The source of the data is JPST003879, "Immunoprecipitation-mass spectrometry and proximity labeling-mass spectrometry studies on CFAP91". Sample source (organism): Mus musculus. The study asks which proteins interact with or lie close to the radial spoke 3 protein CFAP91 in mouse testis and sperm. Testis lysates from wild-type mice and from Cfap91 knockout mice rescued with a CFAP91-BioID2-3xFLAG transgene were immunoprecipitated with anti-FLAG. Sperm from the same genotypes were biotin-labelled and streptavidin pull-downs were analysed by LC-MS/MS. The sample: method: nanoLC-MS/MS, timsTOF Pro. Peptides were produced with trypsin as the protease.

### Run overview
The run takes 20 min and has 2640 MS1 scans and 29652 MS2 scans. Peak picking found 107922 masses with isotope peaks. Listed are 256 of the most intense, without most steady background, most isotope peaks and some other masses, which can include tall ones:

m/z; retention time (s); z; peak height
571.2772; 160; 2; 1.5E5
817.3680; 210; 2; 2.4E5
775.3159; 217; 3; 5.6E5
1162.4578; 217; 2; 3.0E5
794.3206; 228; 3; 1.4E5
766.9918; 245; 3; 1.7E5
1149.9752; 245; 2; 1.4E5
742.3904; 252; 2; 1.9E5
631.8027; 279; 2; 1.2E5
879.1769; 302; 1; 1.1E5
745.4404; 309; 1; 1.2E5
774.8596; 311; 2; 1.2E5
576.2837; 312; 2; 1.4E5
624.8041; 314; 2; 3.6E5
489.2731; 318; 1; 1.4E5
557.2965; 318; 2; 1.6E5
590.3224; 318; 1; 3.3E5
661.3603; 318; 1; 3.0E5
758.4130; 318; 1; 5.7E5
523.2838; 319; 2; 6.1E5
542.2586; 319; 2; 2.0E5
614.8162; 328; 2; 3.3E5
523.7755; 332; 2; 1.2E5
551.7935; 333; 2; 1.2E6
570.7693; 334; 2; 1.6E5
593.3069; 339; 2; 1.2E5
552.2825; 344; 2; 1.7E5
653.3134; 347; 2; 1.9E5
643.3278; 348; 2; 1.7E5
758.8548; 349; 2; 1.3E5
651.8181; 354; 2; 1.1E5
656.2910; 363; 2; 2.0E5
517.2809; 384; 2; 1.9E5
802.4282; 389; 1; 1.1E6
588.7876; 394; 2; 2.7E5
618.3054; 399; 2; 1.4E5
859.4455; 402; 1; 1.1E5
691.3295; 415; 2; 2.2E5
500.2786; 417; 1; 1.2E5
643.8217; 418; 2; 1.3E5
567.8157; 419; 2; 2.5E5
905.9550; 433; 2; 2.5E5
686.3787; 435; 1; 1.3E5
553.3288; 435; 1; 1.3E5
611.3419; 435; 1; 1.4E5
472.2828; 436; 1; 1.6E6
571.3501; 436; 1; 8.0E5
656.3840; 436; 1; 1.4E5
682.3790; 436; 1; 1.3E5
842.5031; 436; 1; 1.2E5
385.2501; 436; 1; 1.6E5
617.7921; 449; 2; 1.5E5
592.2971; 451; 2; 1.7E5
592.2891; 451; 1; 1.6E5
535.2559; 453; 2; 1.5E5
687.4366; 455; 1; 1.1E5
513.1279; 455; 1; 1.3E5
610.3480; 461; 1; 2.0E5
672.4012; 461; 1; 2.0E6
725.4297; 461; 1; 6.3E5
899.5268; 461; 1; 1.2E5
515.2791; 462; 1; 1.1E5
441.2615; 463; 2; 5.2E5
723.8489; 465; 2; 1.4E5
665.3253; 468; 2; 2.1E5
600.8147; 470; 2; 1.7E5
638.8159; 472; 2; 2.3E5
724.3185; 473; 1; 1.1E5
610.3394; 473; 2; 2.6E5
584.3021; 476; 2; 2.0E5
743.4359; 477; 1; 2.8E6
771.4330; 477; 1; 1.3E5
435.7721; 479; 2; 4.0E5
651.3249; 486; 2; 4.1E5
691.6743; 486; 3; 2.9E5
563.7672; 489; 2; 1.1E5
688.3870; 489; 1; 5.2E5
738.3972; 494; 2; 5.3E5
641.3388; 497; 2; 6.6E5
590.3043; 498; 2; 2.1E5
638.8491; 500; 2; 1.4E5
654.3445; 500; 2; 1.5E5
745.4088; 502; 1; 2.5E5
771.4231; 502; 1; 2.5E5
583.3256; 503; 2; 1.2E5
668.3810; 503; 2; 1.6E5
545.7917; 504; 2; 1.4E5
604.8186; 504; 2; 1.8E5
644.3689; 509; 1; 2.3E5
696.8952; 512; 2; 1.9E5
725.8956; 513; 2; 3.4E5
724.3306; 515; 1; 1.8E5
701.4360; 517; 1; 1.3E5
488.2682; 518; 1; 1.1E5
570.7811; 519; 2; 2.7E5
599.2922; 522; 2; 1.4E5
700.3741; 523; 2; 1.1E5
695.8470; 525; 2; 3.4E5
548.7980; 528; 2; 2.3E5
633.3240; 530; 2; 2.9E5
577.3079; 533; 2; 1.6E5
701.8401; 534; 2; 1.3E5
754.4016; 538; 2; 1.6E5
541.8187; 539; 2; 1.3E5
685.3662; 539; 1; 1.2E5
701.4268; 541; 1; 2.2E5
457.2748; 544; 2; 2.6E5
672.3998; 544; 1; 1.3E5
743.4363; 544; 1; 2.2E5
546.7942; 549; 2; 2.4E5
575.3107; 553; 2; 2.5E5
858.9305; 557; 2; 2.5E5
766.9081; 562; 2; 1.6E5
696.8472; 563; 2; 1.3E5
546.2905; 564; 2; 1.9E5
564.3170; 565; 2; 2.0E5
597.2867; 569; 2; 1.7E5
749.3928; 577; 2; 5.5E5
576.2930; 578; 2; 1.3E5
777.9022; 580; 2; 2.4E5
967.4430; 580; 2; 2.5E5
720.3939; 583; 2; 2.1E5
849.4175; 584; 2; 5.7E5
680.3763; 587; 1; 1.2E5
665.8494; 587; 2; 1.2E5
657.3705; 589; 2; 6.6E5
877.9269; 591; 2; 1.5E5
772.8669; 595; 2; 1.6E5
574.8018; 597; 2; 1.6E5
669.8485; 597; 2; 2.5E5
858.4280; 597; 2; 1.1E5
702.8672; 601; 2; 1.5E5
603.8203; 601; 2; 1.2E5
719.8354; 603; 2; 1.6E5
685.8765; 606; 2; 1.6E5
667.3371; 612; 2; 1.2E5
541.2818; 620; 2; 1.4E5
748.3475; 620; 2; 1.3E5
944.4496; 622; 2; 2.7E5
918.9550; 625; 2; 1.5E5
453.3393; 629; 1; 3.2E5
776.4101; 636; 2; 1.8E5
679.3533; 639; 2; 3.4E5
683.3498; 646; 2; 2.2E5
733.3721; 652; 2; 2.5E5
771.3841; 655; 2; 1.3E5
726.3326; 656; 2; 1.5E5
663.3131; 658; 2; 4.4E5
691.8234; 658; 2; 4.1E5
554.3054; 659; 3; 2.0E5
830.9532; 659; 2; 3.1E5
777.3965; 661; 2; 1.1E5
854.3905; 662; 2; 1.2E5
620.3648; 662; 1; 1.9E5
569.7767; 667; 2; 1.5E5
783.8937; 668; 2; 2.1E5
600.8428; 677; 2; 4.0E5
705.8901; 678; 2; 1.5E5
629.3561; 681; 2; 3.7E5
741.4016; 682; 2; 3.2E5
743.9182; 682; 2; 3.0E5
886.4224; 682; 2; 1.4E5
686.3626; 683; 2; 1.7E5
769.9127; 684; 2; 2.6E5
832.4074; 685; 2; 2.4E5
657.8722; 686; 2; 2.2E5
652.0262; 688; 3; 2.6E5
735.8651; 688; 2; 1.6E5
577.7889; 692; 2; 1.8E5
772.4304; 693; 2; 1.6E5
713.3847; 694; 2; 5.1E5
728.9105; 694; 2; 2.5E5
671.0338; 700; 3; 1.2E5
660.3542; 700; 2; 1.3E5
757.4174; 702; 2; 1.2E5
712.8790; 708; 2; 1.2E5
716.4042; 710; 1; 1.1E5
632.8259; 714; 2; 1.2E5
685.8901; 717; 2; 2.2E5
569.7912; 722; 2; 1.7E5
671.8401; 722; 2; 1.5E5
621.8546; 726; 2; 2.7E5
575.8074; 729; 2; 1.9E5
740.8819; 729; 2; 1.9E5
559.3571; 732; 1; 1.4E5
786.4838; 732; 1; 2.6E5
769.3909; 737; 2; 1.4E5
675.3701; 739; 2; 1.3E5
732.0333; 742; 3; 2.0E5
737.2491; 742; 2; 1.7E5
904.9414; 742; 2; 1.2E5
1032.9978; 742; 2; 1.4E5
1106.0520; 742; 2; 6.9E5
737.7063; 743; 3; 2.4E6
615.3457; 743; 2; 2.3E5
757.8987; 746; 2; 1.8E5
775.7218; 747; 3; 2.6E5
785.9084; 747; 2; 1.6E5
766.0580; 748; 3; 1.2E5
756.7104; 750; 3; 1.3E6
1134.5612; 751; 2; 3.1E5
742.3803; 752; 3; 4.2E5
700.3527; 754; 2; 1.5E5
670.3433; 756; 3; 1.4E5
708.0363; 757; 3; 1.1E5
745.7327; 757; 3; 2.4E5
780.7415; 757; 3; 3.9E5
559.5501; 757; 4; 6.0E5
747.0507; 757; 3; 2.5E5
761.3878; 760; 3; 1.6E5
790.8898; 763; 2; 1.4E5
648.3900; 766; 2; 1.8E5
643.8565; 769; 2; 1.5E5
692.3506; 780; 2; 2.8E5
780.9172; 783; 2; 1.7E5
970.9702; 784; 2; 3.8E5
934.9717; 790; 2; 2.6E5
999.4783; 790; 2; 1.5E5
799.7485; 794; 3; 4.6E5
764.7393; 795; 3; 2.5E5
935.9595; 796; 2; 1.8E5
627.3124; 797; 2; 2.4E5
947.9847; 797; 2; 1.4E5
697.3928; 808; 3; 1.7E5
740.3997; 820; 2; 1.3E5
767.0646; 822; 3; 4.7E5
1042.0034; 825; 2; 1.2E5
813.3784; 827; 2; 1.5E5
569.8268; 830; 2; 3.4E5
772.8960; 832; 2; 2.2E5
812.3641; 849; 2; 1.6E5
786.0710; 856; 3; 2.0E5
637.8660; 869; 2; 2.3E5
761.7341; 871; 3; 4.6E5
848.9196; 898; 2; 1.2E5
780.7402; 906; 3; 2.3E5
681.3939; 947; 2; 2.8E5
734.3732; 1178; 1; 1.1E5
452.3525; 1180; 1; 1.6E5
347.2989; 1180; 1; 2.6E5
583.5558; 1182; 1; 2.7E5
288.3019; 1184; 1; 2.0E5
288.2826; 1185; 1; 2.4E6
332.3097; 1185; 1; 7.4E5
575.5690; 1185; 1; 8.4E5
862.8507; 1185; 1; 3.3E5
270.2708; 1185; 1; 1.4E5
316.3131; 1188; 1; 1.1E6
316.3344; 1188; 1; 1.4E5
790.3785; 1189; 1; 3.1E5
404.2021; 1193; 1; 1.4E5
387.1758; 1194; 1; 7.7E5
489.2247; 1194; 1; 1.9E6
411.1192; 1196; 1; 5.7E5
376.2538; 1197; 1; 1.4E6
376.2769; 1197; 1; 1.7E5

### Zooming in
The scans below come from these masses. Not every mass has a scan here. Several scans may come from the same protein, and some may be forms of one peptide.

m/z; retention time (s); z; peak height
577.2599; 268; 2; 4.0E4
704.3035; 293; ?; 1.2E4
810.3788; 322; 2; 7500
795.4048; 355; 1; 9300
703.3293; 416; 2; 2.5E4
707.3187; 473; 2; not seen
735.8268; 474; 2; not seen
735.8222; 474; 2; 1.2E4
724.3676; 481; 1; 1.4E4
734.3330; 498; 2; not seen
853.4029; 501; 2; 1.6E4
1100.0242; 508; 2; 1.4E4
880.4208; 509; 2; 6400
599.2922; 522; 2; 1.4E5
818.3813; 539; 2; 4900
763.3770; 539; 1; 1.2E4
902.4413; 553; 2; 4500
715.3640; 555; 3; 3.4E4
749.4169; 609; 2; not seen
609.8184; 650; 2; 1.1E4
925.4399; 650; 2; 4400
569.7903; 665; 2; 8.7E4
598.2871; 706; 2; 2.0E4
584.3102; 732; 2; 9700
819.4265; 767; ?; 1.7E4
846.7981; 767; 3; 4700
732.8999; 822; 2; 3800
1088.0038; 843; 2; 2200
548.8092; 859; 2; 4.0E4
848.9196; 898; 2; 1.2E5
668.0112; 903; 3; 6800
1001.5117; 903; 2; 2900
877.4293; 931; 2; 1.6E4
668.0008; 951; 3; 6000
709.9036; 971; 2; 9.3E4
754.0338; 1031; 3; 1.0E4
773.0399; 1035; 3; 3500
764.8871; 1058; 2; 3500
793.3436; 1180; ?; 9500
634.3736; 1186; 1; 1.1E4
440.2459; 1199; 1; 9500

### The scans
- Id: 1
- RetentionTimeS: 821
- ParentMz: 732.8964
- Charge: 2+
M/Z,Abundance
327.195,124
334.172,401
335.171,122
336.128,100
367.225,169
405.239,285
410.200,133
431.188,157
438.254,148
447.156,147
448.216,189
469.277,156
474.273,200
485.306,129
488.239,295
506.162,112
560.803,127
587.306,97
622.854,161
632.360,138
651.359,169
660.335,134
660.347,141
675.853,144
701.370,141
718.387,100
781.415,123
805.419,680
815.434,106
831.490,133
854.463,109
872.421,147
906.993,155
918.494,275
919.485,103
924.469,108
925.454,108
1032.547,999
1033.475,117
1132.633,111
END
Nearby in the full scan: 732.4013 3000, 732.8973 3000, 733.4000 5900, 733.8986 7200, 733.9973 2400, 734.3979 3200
Candidate: YGLVNISC[Carbamidomethyl]GQLLK
Est. probability: 0.99
From: Adenylate kinase 8 (Ak8, Q32M07)
Fragment ions: 1032.547 = y9 | 805.419 = y7 | 334.172 = b3 | 918.494 = y8 | 651.359 = y12²⁺ | 622.854 = y11²⁺ | 701.370 = y6-NH3 | 718.387 = y6

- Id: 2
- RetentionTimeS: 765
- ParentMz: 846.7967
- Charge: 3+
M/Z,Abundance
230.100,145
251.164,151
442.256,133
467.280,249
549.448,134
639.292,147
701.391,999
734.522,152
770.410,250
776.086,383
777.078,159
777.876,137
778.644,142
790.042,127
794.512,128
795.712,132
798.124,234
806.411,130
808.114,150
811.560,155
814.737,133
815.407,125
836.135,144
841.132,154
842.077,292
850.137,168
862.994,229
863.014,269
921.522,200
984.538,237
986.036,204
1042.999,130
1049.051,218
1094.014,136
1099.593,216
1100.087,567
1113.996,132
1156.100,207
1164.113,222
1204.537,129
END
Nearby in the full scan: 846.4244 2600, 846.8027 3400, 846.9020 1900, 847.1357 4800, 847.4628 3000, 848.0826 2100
Candidate: VLQTEENPLLPDEKPAPGLVPGPK
Est. probability: 0.60
Alternatives: something unlisted 0.40
From: a variant or close relative of Ecto-ADP-ribosyltransferase 3 (Art3, Q8R2G4), if the peptide is right
Fragment ions: 701.391 = y14²⁺ | 984.538 = y19²⁺ | 862.994 = y17²⁺ | 1049.051 = y20²⁺ | 1099.593 = y21²⁺ | 841.132 = parent-NH3³⁺ | 442.256 = b4

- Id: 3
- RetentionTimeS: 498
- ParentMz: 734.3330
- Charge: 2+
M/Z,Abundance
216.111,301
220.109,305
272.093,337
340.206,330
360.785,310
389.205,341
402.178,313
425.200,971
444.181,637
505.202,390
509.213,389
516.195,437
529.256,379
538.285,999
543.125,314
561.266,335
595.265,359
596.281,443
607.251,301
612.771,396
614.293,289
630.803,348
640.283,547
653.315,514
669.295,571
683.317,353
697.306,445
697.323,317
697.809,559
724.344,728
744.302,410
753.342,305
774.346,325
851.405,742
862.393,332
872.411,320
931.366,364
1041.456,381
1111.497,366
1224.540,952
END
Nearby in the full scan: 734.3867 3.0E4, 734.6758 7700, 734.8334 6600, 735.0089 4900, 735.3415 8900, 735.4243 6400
Candidate: [Carbamidomethyl]-WAEYHADIYDK
Est. probability: 0.90
From: 14 kDa phosphohistidine phosphatase (Phpt1, Q9DAK9)
Fragment ions: 538.285 = y4 | 425.200 = y3 | 1224.540 = y10 | 724.344 = y6 | 444.181 = b3 | 653.315 = y5 | 744.302 = b5 | 612.771 = y10²⁺ | 216.111 = a1 | 607.251 = b4

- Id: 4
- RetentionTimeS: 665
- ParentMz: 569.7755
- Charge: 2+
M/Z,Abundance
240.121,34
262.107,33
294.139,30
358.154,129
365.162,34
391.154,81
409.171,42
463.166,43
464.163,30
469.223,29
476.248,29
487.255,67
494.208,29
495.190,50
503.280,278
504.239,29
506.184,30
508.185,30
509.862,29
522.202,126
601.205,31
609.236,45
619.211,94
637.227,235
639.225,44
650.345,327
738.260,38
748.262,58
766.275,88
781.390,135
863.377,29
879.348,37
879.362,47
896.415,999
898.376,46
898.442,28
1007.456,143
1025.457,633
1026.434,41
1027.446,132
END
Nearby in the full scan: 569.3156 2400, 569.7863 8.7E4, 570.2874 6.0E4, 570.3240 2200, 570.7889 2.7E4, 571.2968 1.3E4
Candidate: IEDMFNEIK
Est. probability: 0.99
From: Cilia- and flagella-associated protein 251 (Cfap251, E9Q743)
Fragment ions: 896.415 = y7 | 1025.457 = y8 | 650.345 = y5 | 503.280 = y4 | 1007.456 = y8-H2O | 781.390 = y6 | 358.154 = b3 | 522.202 = int(MFNE) | 879.348 = b7 | 508.185 = int(DMFN)

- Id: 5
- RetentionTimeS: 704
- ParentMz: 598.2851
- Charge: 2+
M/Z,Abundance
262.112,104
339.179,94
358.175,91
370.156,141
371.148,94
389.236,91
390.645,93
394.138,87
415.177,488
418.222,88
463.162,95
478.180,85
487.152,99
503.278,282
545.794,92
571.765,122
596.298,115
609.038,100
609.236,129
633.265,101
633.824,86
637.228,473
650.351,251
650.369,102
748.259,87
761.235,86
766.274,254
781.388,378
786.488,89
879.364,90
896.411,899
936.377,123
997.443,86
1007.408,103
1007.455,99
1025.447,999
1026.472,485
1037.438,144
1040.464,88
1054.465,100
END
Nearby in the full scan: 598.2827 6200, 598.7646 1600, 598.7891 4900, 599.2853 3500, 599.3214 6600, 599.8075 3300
Relative to scan 4, the neutral mass is about 57.02 Da heavier. Recurring here: that scan's y4, y5, y6, y7 and y8. Moved by the same mass: scan 4's b3 to 415.177, b7 to 936.377.
Candidate: [Carbamidomethyl]-IEDMFNEIK
Est. probability: 0.90
From: Cilia- and flagella-associated protein 251 (Cfap251, E9Q743)
Fragment ions: 1025.447 = y8 | 896.411 = y7 | 415.177 = b3 | 781.388 = y6 | 503.278 = y4 | 650.351 = y5 | 936.377 = b7 | 1007.455 = y8-H2O | 389.236 = y3 | 394.138 = int(DMF)

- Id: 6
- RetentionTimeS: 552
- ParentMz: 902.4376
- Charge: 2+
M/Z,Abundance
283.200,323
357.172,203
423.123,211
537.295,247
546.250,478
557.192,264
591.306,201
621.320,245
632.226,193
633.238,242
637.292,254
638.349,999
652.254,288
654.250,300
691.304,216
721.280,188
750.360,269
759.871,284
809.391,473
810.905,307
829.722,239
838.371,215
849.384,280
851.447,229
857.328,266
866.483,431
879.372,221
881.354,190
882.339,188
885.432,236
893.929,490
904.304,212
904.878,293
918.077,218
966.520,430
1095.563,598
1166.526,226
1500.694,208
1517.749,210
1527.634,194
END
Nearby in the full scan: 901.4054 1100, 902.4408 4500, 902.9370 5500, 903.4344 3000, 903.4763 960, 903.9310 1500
Candidate: SVTSNGYETQVTYNLK
Est. probability: 0.90
From: Disintegrin and metalloproteinase domain-containing protein 2 (Adam2, Q60718)
Fragment ions: 638.349 = y5 | 1095.563 = y9 | 893.929 = parent-NH3²⁺ | 546.250 = b6 | 809.391 = y14²⁺ | 966.520 = y8 | 537.295 = y4 | 621.320 = y5-NH3 | 1166.526 = b11 | 691.304 = b7-H2O | 357.172 = b4-H2O

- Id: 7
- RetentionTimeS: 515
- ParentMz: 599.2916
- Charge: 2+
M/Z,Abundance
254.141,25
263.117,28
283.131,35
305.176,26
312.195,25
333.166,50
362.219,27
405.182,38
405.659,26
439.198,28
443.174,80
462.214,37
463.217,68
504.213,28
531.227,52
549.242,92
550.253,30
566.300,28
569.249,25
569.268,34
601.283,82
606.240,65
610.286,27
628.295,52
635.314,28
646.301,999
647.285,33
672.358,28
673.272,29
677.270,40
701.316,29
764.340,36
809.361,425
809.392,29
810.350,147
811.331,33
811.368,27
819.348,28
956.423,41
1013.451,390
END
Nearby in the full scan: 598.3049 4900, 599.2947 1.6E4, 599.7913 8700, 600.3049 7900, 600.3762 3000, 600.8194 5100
Candidate: AIGFYPSEE[Carbamidomethyl]K
Est. probability: 0.60
Alternatives: AIGFYPSE[Carbamidomethyl]EK 0.10; something unlisted 0.30
The peaks do not settle the modification site.
From: Cilia- and flagella-associated protein 251 (Cfap251, E9Q743), if the peptide is right
Fragment ions, taking the likeliest candidate: 646.301 = y5 | 809.361 = y6 | 1013.451 = y8 | 549.242 = y4 | 628.295 = y5-H2O | 531.227 = y4-H2O | 956.423 = y7 | 405.182 = y6²⁺ | 462.214 = y3

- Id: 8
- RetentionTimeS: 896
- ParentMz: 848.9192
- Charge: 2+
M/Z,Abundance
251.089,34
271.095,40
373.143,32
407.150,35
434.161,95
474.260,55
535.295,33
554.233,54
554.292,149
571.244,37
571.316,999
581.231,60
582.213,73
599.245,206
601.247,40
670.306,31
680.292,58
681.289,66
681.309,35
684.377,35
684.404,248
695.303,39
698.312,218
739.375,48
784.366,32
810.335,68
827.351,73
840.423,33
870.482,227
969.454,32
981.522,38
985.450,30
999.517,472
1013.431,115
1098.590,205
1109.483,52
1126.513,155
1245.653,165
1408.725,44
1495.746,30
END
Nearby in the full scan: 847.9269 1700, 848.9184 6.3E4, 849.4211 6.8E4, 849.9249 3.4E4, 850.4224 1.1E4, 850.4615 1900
Candidate: NSSYFVEWIPNNVK
Est. probability: 0.99
From: Tubulin beta-4B chain (Tubb4b, P68372) (or a close relative)
Fragment ions: 571.316 = y5 | 999.517 = y8 | 684.404 = y6 | 870.482 = y7 | 698.312 = b6 | 599.245 = b5 | 1098.590 = y9 | 1245.653 = y10 | 1126.513 = b9 | 554.292 = y5-NH3 | 1013.431 = b8 | 434.161 = b4-H2O | 827.351 = b7 | 582.213 = b5-NH3 | 810.335 = b7-NH3 | 681.289 = b6-NH3 | 581.231 = b5-H2O | 680.292 = b6-H2O | 474.260 = y4 | 1109.483 = b9-NH3 | 739.375 = y12-H2O²⁺ | 1408.725 = y11 | 981.522 = y8-H2O | 571.244 = a5 | 1495.746 = y12

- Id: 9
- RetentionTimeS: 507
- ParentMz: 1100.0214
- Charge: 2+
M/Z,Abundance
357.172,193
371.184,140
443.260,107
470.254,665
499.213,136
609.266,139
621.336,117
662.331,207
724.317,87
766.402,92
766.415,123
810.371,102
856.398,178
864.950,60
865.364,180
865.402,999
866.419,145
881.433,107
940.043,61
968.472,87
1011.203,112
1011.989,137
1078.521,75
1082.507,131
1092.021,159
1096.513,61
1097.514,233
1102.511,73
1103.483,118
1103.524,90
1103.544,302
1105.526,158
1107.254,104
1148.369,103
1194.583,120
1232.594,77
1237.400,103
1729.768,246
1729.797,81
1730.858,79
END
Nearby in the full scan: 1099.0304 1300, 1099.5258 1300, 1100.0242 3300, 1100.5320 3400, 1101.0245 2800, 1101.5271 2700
Candidate: AVEGIPAQDSQPENTSAELSR
Est. probability: 0.90
From: TRAF-type zinc finger domain-containing protein 1 (Trafd1, Q3UDK1)
Fragment ions: 865.402 = y16²⁺ | 470.254 = b5 | 357.172 = b4 | 856.398 = y16-H2O²⁺ | 499.213 = int(PAQDS) | 766.415 = b8 | 881.433 = b9 | 1103.524 = y10 | 968.472 = b10 | 1729.797 = y16 | 1078.521 = b11-H2O | 1096.513 = b11

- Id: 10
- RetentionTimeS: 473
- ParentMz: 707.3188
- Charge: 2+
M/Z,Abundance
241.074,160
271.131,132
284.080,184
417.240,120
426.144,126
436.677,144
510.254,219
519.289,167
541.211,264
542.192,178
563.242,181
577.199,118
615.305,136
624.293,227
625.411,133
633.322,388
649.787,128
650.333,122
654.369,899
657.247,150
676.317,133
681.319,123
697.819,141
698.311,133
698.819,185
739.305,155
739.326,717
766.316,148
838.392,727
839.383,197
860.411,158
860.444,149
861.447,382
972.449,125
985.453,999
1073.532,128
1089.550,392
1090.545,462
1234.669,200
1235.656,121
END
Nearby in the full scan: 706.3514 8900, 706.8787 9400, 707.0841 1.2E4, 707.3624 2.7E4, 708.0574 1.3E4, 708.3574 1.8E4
Candidate: GNEQFVDNSFEK
Est. probability: 0.90
From: Centriolar coiled-coil protein of 110 kDa (Ccp110, Q7TSH4)
Fragment ions: 985.453 = y8 | 838.392 = y7 | 739.326 = y6 | 624.293 = y5 | 510.254 = y4 | 698.819 = parent-H2O²⁺ iso1 | 698.311 = parent-H2O²⁺

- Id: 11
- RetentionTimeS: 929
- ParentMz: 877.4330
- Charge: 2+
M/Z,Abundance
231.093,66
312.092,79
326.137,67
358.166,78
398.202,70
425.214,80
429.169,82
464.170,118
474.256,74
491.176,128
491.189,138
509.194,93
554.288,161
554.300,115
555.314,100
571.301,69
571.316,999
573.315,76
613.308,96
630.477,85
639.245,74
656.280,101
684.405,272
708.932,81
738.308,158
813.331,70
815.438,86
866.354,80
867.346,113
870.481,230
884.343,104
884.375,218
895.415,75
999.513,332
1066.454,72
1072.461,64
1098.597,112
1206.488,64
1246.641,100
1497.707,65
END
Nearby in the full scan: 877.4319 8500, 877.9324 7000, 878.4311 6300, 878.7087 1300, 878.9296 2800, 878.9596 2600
Candidate: [Carbamidomethyl]-NSSYFVEWIPNNVK
Est. probability: 0.35
Alternatives: something unlisted 0.65
From: Tubulin beta-4B chain (Tubb4b, P68372) (or a close relative), if the peptide is right
Fragment ions: 571.316 = y5 | 999.513 = y8 | 684.405 = y6 | 870.481 = y7 | 884.375 = b7 | 554.288 = y5-NH3 | 738.308 = b6-NH3 | 491.189 = b4-H2O | 867.346 = b7-NH3 | 1098.597 = y9 | 656.280 = b5 | 509.194 = b4 | 425.214 = int(PNNV) | 866.354 = b7-H2O | 639.245 = b5-NH3

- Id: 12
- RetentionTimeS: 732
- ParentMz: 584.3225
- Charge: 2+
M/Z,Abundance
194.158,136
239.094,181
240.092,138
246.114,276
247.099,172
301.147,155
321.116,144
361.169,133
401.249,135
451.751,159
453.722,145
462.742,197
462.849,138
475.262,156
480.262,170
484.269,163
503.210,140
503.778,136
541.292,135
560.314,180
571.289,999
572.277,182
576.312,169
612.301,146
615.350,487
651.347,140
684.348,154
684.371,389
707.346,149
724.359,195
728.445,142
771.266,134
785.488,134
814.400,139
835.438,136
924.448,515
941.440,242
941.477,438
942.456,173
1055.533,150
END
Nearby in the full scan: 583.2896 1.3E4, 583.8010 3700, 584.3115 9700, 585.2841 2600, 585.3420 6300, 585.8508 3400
Candidate: ILQELYNFK
Est. probability: 0.90
From: Axonemal dynein light chain domain-containing protein 1 (Axdnd1, Q3UZ57)
Fragment ions: 571.289 = y4 | 924.448 = y7-NH3 | 941.477 = y7 | 684.371 = y5 | 484.269 = b4

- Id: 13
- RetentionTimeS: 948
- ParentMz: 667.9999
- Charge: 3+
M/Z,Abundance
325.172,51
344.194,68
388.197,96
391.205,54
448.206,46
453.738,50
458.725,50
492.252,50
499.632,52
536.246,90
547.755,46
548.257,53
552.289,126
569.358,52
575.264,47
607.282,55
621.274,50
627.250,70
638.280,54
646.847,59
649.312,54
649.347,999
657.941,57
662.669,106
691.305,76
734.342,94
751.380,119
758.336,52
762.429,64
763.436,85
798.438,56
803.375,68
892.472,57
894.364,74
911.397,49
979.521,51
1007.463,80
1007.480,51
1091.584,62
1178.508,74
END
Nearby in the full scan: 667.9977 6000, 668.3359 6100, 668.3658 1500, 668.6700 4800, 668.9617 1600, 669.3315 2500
Candidate: [Carbamidomethyl]-QVSEHIC[Carbamidomethyl]LSELPFVMR
Est. probability: 0.30
Alternatives: QVSEH[Carbamidomethyl]IC[Carbamidomethyl]LSELPFVMR 0.05; something unlisted 0.65
The peaks do not settle the modification site.
From: Cilia- and flagella-associated protein 251 (Cfap251, E9Q743), if the peptide is right
Fragment ions, taking the likeliest candidate: 649.347 = y5 | 552.289 = y4 | 751.380 = b6 | 388.197 = y3-NH3 | 734.342 = b6-NH3 | 1007.463 = b8-NH3 | 894.364 = b7-NH3 | 344.194 = a3 | 762.429 = y6 | 1091.584 = y9 | 638.280 = b5 | 548.257 = b9-NH3²⁺ iso1 | 325.172 = y5²⁺ | 621.274 = b5-NH3 | 911.397 = b7 | 547.755 = b9-NH3²⁺

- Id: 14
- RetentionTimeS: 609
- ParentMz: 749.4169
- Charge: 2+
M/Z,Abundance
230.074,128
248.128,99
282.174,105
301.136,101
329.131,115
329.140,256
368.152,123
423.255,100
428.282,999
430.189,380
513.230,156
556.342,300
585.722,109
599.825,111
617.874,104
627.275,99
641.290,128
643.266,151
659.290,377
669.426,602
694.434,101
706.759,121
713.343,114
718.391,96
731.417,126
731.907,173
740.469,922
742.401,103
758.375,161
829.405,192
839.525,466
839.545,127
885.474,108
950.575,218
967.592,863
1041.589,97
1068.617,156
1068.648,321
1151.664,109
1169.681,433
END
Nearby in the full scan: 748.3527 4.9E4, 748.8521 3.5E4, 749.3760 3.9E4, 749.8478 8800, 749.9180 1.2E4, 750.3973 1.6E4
Candidate: [Carbamidomethyl]-GDVTTQVALQPALK
Est. probability: 0.75
Alternatives: something unlisted 0.25
From: Superoxide dismutase [Mn], mitochondrial (Sod2, P09671), if the peptide is right
Fragment ions: 428.282 = y4 | 740.469 = y7 | 967.592 = y9 | 669.426 = y6 | 839.525 = y8 | 1169.681 = y11 | 430.189 = b4 | 659.290 = b6 | 1068.648 = y10 | 556.342 = y5 | 329.140 = b3 | 950.575 = y9-NH3 | 829.405 = b8 | 758.375 = b7 | 513.230 = b5-H2O | 641.290 = b6-H2O | 230.074 = b2 | 1151.664 = y11-H2O

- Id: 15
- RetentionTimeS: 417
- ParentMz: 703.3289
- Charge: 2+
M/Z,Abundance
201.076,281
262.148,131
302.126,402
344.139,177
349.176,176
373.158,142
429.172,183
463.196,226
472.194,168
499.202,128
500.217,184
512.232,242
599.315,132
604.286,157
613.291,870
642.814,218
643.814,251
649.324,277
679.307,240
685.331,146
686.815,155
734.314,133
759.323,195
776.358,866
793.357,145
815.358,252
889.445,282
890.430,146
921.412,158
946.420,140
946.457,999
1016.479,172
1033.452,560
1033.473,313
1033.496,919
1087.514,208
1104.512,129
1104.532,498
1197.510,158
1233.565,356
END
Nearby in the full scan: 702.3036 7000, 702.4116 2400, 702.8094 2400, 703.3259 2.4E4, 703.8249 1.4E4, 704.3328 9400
Candidate: TAEASGLYTYSSR
Est. probability: 0.99
From: Radial spoke head protein 3 homolog A (Rsph3a, Q3UFY4) (or a close relative)
Fragment ions: 946.457 = y8 | 1033.496 = y9 | 613.291 = y5 | 776.358 = y6 | 1104.532 = y10 | 1233.565 = y11 | 889.445 = y7 | 643.814 = y12-H2O²⁺ | 1087.514 = y10-NH3 | 759.323 = y6-NH3 | 349.176 = y3 | 1016.479 = y9-NH3 | 793.357 = b8 | 262.148 = y2 | 499.202 = b6-H2O

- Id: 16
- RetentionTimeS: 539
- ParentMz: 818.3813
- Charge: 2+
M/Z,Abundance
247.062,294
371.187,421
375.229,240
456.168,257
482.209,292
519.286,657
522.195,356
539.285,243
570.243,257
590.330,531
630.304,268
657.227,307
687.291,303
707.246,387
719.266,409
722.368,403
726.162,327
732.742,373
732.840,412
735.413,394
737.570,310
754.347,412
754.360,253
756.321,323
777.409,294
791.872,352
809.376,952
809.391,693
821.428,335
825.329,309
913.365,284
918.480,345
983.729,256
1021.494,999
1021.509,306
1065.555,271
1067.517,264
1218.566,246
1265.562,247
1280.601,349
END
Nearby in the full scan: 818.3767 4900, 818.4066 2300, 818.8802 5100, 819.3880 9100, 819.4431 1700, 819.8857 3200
Candidate: QLEEDSGTWAGSSLR
Est. probability: 0.90
From: Rho guanine nucleotide exchange factor 2 (Arhgef2, H3BJX8)
Fragment ions: 809.376 = parent-H2O²⁺ | 519.286 = y5 | 590.330 = y6 | 371.187 = b3 | 1021.509 = y10 | 754.360 = y14²⁺ | 1265.562 = y12 | 375.229 = y3

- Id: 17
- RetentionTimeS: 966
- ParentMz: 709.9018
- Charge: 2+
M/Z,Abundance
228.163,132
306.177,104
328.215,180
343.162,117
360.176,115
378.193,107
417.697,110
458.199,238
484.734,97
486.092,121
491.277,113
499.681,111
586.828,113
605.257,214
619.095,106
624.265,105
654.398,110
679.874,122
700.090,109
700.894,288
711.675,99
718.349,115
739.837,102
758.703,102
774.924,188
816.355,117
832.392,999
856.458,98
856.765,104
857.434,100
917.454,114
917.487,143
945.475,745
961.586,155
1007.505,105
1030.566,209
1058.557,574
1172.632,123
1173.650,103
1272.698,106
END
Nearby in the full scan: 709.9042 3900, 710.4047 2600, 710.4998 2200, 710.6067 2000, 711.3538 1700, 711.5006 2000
Candidate: [Carbamidomethyl]-REDFLNLLLTK
Est. probability: 0.45
Alternatives: RED[Carbamidomethyl]FLNLLLTK 0.15; RE[Carbamidomethyl]DFLNLLLTK 0.10; something unlisted 0.30
The peaks do not settle the modification site.
From: Cilia- and flagella-associated protein 251 (Cfap251, E9Q743), if the peptide is right
Fragment ions, taking the likeliest candidate: 832.392 = b6 | 945.475 = b7 | 1058.557 = b8 | 700.894 = parent-H2O²⁺ | 458.199 = b3 | 1030.566 = a8 | 917.487 = a7 | 718.349 = b5 | 1272.698 = b10

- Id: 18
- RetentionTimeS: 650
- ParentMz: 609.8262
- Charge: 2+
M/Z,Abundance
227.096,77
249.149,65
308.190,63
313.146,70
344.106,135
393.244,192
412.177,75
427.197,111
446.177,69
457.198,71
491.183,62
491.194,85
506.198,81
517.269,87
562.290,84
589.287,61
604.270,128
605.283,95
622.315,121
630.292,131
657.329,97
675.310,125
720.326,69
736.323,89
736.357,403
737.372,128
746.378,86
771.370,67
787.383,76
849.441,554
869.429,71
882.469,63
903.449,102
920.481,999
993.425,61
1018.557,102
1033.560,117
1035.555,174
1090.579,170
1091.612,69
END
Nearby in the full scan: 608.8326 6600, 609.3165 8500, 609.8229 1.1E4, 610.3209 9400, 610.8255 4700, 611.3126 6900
Candidate: GAGIALNDNFVK
Est. probability: 0.99
From: Glyceraldehyde-3-phosphate dehydrogenase (Gapdh, P16858)
Fragment ions: 920.481 = y8 | 849.441 = y7 | 736.357 = y6 | 393.244 = y3 | 1090.579 = y10 | 622.315 = y5 | 1033.560 = y9 | 903.449 = y8-NH3 | 605.283 = y5-NH3 | 457.198 = int(LNDN) | 491.183 = int(NDNF)

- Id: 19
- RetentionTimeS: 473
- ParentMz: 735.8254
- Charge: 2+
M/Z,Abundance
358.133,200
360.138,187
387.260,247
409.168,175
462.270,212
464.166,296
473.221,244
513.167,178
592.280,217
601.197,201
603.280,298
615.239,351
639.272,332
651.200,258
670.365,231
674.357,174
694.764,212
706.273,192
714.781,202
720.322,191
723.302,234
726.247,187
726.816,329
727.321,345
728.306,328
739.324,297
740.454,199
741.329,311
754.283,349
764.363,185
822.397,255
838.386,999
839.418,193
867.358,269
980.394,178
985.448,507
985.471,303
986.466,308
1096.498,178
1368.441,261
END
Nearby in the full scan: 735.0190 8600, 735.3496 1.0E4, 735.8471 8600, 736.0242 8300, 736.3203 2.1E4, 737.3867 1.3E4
Candidate: [Carbamidomethyl]-GNEQFVDNSFEK
Est. probability: 0.35
Alternatives: something unlisted 0.65
From: Centriolar coiled-coil protein of 110 kDa (Ccp110, Q7TSH4), if the peptide is right
Fragment ions: 838.386 = y7 | 727.321 = parent-NH3²⁺ | 726.816 = parent-H2O²⁺ | 986.466 = y8 iso1 | 985.471 = y8 | 739.324 = y6 | 358.133 = b3 | 1096.498 = y9-NH3

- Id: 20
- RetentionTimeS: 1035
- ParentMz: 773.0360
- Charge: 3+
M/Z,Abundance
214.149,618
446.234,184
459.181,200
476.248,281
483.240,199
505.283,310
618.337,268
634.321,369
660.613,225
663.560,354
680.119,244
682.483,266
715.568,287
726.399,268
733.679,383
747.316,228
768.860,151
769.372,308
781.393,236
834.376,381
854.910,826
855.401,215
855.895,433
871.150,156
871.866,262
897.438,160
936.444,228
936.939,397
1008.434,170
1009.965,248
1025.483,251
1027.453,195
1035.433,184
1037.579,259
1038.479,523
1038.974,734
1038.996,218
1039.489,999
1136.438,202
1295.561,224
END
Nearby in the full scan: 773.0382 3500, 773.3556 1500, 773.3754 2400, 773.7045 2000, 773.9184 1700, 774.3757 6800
Candidate: [Carbamidomethyl]-AIGFYPSEEKIEDMFNEIK
Est. probability: 0.35
Alternatives: something unlisted 0.65
From: Cilia- and flagella-associated protein 251 (Cfap251, E9Q743), if the peptide is right
Fragment ions: 854.910 = y14²⁺ | 1038.974 = y17²⁺ iso1 | 1038.479 = y17²⁺ | 936.939 = y15²⁺ iso1 | 834.376 = b14²⁺ | 1009.965 = y16²⁺ | 781.393 = y6 | 936.444 = y15²⁺ | 446.234 = b4 | 1008.434 = y8-NH3 | 768.860 = b13²⁺

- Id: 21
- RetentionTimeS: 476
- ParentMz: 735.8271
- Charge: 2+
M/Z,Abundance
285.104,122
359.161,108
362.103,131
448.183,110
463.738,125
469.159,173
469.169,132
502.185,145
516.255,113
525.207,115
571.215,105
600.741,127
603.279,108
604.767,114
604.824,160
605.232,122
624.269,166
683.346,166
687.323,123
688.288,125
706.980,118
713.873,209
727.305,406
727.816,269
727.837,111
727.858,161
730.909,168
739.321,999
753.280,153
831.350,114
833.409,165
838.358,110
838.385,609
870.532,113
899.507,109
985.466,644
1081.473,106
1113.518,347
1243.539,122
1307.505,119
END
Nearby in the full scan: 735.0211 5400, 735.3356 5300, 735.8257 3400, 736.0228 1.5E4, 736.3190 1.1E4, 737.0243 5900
Candidate: GNE[Carbamidomethyl]QFVDNSFEK
Est. probability: 0.20
Alternatives: [Carbamidomethyl]-GNEQFVDNSFEK 0.20; something unlisted 0.60
The peaks do not settle the modification site.
From: Centriolar coiled-coil protein of 110 kDa (Ccp110, Q7TSH4), if the peptide is right
Fragment ions, taking the likeliest candidate: 739.321 = y6 | 985.466 = y8 | 838.385 = y7 | 727.305 = parent-NH3²⁺ | 1113.518 = y9 | 469.169 = b4-NH3 | 1307.505 = b11-NH3

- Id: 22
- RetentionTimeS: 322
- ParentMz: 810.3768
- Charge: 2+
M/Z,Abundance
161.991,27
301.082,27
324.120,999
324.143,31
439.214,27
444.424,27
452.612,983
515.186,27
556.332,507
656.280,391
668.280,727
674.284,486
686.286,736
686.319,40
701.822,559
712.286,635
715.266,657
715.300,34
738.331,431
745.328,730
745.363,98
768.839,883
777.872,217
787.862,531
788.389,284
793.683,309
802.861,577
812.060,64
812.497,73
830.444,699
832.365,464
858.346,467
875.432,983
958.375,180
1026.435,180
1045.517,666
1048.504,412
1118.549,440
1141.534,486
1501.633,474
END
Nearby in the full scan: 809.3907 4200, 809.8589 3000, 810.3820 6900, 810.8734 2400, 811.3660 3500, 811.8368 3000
Candidate: C[Carbamidomethyl]GQSAAVASPGGSIDSR
Est. probability: 0.90
From: Filamin-A (Flna, Q8BTM8)
Fragment ions: 875.432 = y9 | 745.328 = b8 | 1045.517 = y11 | 674.284 = b7 | 832.365 = b9 | 656.280 = b7-H2O | 788.389 = y8 | 1026.435 = b12-NH3

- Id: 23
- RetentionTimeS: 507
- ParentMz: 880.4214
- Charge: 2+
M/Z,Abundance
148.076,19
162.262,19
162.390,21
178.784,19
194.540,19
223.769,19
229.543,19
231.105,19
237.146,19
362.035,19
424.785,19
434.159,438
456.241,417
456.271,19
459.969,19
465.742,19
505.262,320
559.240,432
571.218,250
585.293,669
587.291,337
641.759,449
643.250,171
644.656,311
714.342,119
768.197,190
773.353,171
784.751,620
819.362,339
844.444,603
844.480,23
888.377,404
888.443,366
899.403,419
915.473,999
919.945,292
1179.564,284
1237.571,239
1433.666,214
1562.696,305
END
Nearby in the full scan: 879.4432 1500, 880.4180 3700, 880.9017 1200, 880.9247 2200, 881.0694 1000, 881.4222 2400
Candidate: VVEEQEMAPEITQEK
Est. probability: 0.90
From: Cilia and flagella associated protein 61 (Cfap61, A8Y5L4)
Fragment ions: 915.473 = y8 | 585.293 = b5 | 844.444 = y7 | 505.262 = y4 | 1237.571 = b11-H2O | 714.342 = b6

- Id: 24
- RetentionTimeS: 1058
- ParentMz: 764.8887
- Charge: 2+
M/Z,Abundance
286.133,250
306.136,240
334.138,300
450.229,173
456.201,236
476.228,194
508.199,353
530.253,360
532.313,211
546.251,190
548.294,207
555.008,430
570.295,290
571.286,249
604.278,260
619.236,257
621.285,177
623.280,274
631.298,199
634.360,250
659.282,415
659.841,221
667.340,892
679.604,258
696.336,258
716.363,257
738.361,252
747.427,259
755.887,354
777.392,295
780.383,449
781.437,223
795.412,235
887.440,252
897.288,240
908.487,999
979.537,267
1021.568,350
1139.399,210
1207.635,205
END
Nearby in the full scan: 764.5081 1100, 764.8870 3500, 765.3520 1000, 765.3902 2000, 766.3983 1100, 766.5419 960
Candidate: SSFGELIQPFFEK
Est. probability: 0.99
From: Adenylate kinase 8 (Ak8, Q32M07)
Fragment ions: 908.487 = y7 | 667.340 = y5 | 755.887 = parent-H2O²⁺ | 508.199 = b5 | 1021.568 = y8 | 334.138 = int(FGE) | 777.392 = y6-H2O | 570.295 = y4 | 716.363 = b7-H2O | 795.412 = y6 | 1207.635 = y10 | 621.285 = b6

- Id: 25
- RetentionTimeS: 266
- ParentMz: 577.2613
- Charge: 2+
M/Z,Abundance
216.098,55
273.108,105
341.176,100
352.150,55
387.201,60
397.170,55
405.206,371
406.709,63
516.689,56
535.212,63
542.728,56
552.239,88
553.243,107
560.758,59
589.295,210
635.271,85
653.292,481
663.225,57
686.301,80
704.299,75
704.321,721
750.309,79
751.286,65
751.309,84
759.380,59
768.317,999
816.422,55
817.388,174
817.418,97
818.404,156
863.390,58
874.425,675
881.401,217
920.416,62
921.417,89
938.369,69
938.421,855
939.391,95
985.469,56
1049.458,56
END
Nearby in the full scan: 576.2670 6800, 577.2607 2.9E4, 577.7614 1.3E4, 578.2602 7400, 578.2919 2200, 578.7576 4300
Candidate: SQGIDTM[Oxidation]ETR
Est. probability: 0.99
From: Cilia- and flagella-associated protein 251 (Cfap251, E9Q743)
Fragment ions: 768.317 = y6 | 938.421 = y8 | 704.321 = y6-CH4SO | 874.425 = y8-CH4SO | 653.292 = y5 | 405.206 = y3 | 881.401 = y7 | 589.295 = y5-CH4SO | 552.239 = y4 | 750.309 = y6-H2O | 751.286 = y6-NH3 | 535.212 = y4-NH3 | 920.416 = y8-H2O | 387.201 = y3-H2O | 863.390 = y7-H2O | 1049.458 = y9-NH3 | 216.098 = b2

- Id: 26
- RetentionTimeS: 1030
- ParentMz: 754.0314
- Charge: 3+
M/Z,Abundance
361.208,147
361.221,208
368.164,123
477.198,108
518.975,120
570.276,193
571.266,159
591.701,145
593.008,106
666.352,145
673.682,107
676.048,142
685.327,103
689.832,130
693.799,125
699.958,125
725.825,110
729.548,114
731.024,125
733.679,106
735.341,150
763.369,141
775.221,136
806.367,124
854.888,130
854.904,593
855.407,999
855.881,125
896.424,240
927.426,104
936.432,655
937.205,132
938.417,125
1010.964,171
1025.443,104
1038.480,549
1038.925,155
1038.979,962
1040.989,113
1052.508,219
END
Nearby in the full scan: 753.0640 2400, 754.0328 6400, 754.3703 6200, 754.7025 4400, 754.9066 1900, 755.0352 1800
Candidate: AIGFYPSEEKIEDMFNEIK
Est. probability: 0.90
From: Cilia- and flagella-associated protein 251 (Cfap251, E9Q743)
Fragment ions: 855.407 = y14²⁺ iso1 | 1038.979 = y17²⁺ iso1 | 936.432 = b16²⁺ | 854.904 = y14²⁺ | 1038.480 = y17²⁺ | 896.424 = y7 | 571.266 = int(PSEEK) | 763.369 = y6-H2O | 689.832 = y11-NH3²⁺ | 806.367 = y13²⁺ | 477.198 = int(YPSE) | 1025.443 = y8 | 927.426 = b16-H2O²⁺

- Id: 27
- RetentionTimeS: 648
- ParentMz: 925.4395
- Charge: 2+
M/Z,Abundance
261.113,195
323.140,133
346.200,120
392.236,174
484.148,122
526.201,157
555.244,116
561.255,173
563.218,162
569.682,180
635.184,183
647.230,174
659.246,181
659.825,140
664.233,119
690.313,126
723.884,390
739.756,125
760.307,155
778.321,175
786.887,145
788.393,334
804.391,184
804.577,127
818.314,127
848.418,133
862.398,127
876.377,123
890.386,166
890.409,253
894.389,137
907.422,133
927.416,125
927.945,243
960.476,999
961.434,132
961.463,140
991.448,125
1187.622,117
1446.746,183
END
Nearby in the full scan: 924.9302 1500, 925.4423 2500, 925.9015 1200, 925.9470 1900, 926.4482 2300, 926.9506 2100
Candidate: ENC[Carbamidomethyl]PYIITAGVAEQER
Est. probability: 0.90
From: Centriolar coiled-coil protein of 110 kDa (Ccp110, Q7TSH4)
Fragment ions: 960.476 = y9 | 723.884 = y13²⁺ | 788.393 = y7 | 890.409 = b7 | 1446.746 = y13 | 561.255 = y4 | 760.307 = b6-NH3 | 991.448 = b8 | 484.148 = b4-NH3 | 664.233 = b5

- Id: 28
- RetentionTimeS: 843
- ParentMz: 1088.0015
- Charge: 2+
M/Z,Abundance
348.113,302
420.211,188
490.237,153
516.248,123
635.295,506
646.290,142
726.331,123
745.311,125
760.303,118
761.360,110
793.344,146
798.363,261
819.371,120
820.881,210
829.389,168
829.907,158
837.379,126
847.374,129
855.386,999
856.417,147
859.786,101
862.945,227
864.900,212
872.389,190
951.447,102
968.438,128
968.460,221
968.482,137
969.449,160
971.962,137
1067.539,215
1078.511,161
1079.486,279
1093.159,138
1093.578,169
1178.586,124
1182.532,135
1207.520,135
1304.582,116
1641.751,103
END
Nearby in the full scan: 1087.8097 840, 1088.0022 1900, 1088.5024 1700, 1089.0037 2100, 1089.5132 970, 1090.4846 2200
Candidate: TMDGIQNSFNVLGYTNSEGK
Est. probability: 0.99
From: Cilia- and flagella-associated protein 251 (Cfap251, E9Q743)
Fragment ions: 855.386 = y8 | 635.295 = y6 | 1079.486 = parent-NH3²⁺ | 798.363 = y7 | 968.460 = y9 | 1067.539 = y10 | 820.881 = y15-NH3²⁺ | 420.211 = y4 | 829.389 = y15²⁺ | 646.290 = b6 | 971.962 = y18²⁺ | 1207.520 = b11 | 847.374 = b8 | 837.379 = y8-H2O | 516.248 = y5-H2O | 819.371 = a8 | 1641.751 = b15 | 951.447 = y9-NH3

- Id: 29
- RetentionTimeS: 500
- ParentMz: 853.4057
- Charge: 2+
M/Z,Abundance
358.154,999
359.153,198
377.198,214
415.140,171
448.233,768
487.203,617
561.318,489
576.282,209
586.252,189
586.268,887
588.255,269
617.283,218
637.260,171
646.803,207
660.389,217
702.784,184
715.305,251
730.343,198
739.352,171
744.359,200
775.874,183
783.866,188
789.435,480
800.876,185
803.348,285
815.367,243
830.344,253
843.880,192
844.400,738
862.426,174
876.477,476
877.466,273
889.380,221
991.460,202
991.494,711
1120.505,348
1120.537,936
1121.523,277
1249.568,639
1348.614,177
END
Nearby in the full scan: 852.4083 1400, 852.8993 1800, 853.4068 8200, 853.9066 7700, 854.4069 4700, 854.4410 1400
Candidate: VEEVEEDSEVLATEK
Est. probability: 0.99
From: A-kinase anchor protein 12 (Akap12, Q9WTQ5)
Fragment ions: 358.154 = b3 | 1120.537 = y10 | 586.268 = b5 | 448.233 = y4 | 844.400 = parent-H2O²⁺ | 991.494 = y9 | 1249.568 = y11 | 487.203 = int(EEVE) | 561.318 = y5 | 789.435 = y7 | 876.477 = y8 | 830.344 = b7 | 715.305 = b6 | 660.389 = y6 | 377.198 = y3 | 730.343 = y13-H2O²⁺ | 1348.614 = y12 | 739.352 = y13²⁺

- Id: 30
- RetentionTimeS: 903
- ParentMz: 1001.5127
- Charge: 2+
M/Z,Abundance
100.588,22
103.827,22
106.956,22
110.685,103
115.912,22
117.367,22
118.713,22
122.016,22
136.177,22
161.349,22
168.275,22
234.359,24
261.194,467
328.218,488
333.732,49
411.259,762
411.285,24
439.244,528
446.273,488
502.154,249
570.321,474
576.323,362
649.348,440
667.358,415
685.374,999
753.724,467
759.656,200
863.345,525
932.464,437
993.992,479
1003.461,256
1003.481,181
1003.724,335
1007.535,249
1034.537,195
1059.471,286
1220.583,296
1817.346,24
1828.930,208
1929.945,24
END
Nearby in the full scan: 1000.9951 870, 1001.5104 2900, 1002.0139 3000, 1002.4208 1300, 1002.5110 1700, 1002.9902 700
Candidate: TILELDPC[Carbamidomethyl]EDKIEWIK
Est. probability: 0.90
From: Ropporin-1-like protein (Ropn1l, Q9EQ00)
Fragment ions: 685.374 = b6 | 328.218 = b3 | 446.273 = y3 | 667.358 = b6-H2O | 1220.583 = y9

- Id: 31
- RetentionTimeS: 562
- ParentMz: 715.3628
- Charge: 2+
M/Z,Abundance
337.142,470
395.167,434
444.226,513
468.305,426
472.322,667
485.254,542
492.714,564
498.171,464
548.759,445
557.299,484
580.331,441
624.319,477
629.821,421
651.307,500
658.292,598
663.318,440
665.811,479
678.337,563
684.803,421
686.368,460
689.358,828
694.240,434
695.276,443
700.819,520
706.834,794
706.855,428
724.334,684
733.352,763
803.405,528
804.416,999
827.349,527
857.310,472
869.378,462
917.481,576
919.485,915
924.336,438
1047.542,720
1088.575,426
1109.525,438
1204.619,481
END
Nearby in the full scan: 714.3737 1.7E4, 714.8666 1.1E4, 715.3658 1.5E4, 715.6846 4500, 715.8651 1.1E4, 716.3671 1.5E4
Candidate: [Carbamidomethyl]-REEWANDALLR
Est. probability: 0.20
Alternatives: RE[Carbamidomethyl]EWANDALLR 0.10; REE[Carbamidomethyl]WANDALLR 0.05; something unlisted 0.65
The peaks do not settle the modification site.
From: Ecto-ADP-ribosyltransferase 3 (Art3, Q8R2G4), if the peptide is right
Fragment ions, taking the likeliest candidate: 472.322 = y4 | 658.292 = b4 | 444.226 = a3 | 706.855 = parent-NH3²⁺

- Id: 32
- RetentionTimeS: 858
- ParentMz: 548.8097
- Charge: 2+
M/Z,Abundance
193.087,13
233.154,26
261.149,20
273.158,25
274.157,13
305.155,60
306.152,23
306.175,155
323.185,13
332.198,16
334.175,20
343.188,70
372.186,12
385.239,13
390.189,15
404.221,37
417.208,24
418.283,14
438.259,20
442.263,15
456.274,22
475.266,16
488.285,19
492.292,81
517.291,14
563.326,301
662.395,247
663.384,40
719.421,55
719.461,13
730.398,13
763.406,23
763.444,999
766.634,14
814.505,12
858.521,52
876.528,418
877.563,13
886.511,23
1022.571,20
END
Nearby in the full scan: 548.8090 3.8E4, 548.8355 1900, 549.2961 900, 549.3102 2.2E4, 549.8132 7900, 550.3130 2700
Candidate: [Carbamidomethyl]-YLTVAAVFR
Est. probability: 0.85
Alternatives: something unlisted 0.15
From: Tubulin beta-4B chain (Tubb4b, P68372) (or a close relative)
Fragment ions: 763.444 = y7 | 876.528 = y8 | 563.326 = y5 | 662.395 = y6 | 492.292 = y4 | 858.521 = y8-H2O | 417.208 = b3-H2O | 334.175 = b2 | 475.266 = y4-NH3 | 323.185 = y6-NH3²⁺

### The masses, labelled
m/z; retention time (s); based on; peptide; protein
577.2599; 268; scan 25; SQGIDTM[Oxidation]ETR; Cfap251
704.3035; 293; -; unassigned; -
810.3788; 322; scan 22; C[Carbamidomethyl]GQSAAVASPGGSIDSR; Flna
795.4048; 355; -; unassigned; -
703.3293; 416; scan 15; TAEASGLYTYSSR; Rsph3a (or a close relative)
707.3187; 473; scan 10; GNEQFVDNSFEK; Ccp110
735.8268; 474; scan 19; [Carbamidomethyl]-GNEQFVDNSFEK (only a guess); Ccp110, if the peptide is right
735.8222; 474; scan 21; GNE[Carbamidomethyl]QFVDNSFEK (only a guess); Ccp110, if the peptide is right
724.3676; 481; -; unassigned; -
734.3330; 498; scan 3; [Carbamidomethyl]-WAEYHADIYDK; Phpt1
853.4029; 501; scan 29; VEEVEEDSEVLATEK; Akap12
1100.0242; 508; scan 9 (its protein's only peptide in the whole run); AVEGIPAQDSQPENTSAELSR; Trafd1 (rests on one peptide)
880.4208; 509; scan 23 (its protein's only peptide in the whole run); VVEEQEMAPEITQEK; Cfap61 (rests on one peptide)
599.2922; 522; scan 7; AIGFYPSEE[Carbamidomethyl]K (uncertain); Cfap251, if the peptide is right
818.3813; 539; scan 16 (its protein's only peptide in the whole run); QLEEDSGTWAGSSLR; Arhgef2 (rests on one peptide)
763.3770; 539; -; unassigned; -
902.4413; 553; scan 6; SVTSNGYETQVTYNLK; Adam2
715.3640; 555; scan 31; [Carbamidomethyl]-REEWANDALLR (only a guess); Art3, if the peptide is right
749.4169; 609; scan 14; [Carbamidomethyl]-GDVTTQVALQPALK (uncertain); Sod2, if the peptide is right
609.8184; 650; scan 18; GAGIALNDNFVK; Gapdh
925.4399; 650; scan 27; ENC[Carbamidomethyl]PYIITAGVAEQER; Ccp110
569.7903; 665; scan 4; IEDMFNEIK; Cfap251
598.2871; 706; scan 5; [Carbamidomethyl]-IEDMFNEIK; Cfap251
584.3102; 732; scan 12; ILQELYNFK; Axdnd1
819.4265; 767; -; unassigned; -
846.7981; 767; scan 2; VLQTEENPLLPDEKPAPGLVPGPK (uncertain); a variant or close relative of Art3, if the peptide is right
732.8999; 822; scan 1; YGLVNISC[Carbamidomethyl]GQLLK; Ak8
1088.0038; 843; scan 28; TMDGIQNSFNVLGYTNSEGK; Cfap251
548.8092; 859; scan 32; [Carbamidomethyl]-YLTVAAVFR; Tubb4b (or a close relative)
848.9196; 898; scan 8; NSSYFVEWIPNNVK; Tubb4b (or a close relative)
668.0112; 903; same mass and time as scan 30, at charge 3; TILELDPC[Carbamidomethyl]EDKIEWIK; Ropn1l
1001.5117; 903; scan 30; TILELDPC[Carbamidomethyl]EDKIEWIK; Ropn1l
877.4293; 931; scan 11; [Carbamidomethyl]-NSSYFVEWIPNNVK (only a guess); Tubb4b (or a close relative), if the peptide is right
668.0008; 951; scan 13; [Carbamidomethyl]-QVSEHIC[Carbamidomethyl]LSELPFVMR (only a guess); Cfap251, if the peptide is right
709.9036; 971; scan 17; [Carbamidomethyl]-REDFLNLLLTK (only a guess); Cfap251, if the peptide is right
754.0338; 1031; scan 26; AIGFYPSEEKIEDMFNEIK; Cfap251
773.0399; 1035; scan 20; [Carbamidomethyl]-AIGFYPSEEKIEDMFNEIK (only a guess); Cfap251, if the peptide is right
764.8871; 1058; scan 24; SSFGELIQPFFEK; Ak8
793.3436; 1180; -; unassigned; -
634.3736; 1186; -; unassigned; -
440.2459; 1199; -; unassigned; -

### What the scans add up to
- Scans 1 and 24: 2 peptides of Adenylate kinase 8 (Ak8, Q32M07). These scans cover residues 292-304 and 311-323 of its 479 residues.
- Scans 4, 5, 25, 26 and 28: 4 peptides of Cilia- and flagella-associated protein 251 (Cfap251, E9Q743). These scans cover residues 1117-1126, 1143-1161 and 1194-1213 of its 1299 residues. Scans 7, 13, 17 and 20 may belong here too.
- Scans 8 and 32: 2 peptides of Tubulin beta-4B chain (Tubb4b, P68372). These scans cover residues 310-318 and 337-350 of its 445 residues. Each could also come from a close relative. Scan 11 may belong here too.
- Scans 10 and 27: 2 peptides of Centriolar coiled-coil protein of 110 kDa (Ccp110, Q7TSH4). These scans cover residues 571-582 and 597-612 of its 1004 residues. Scans 19 and 21 may belong here too.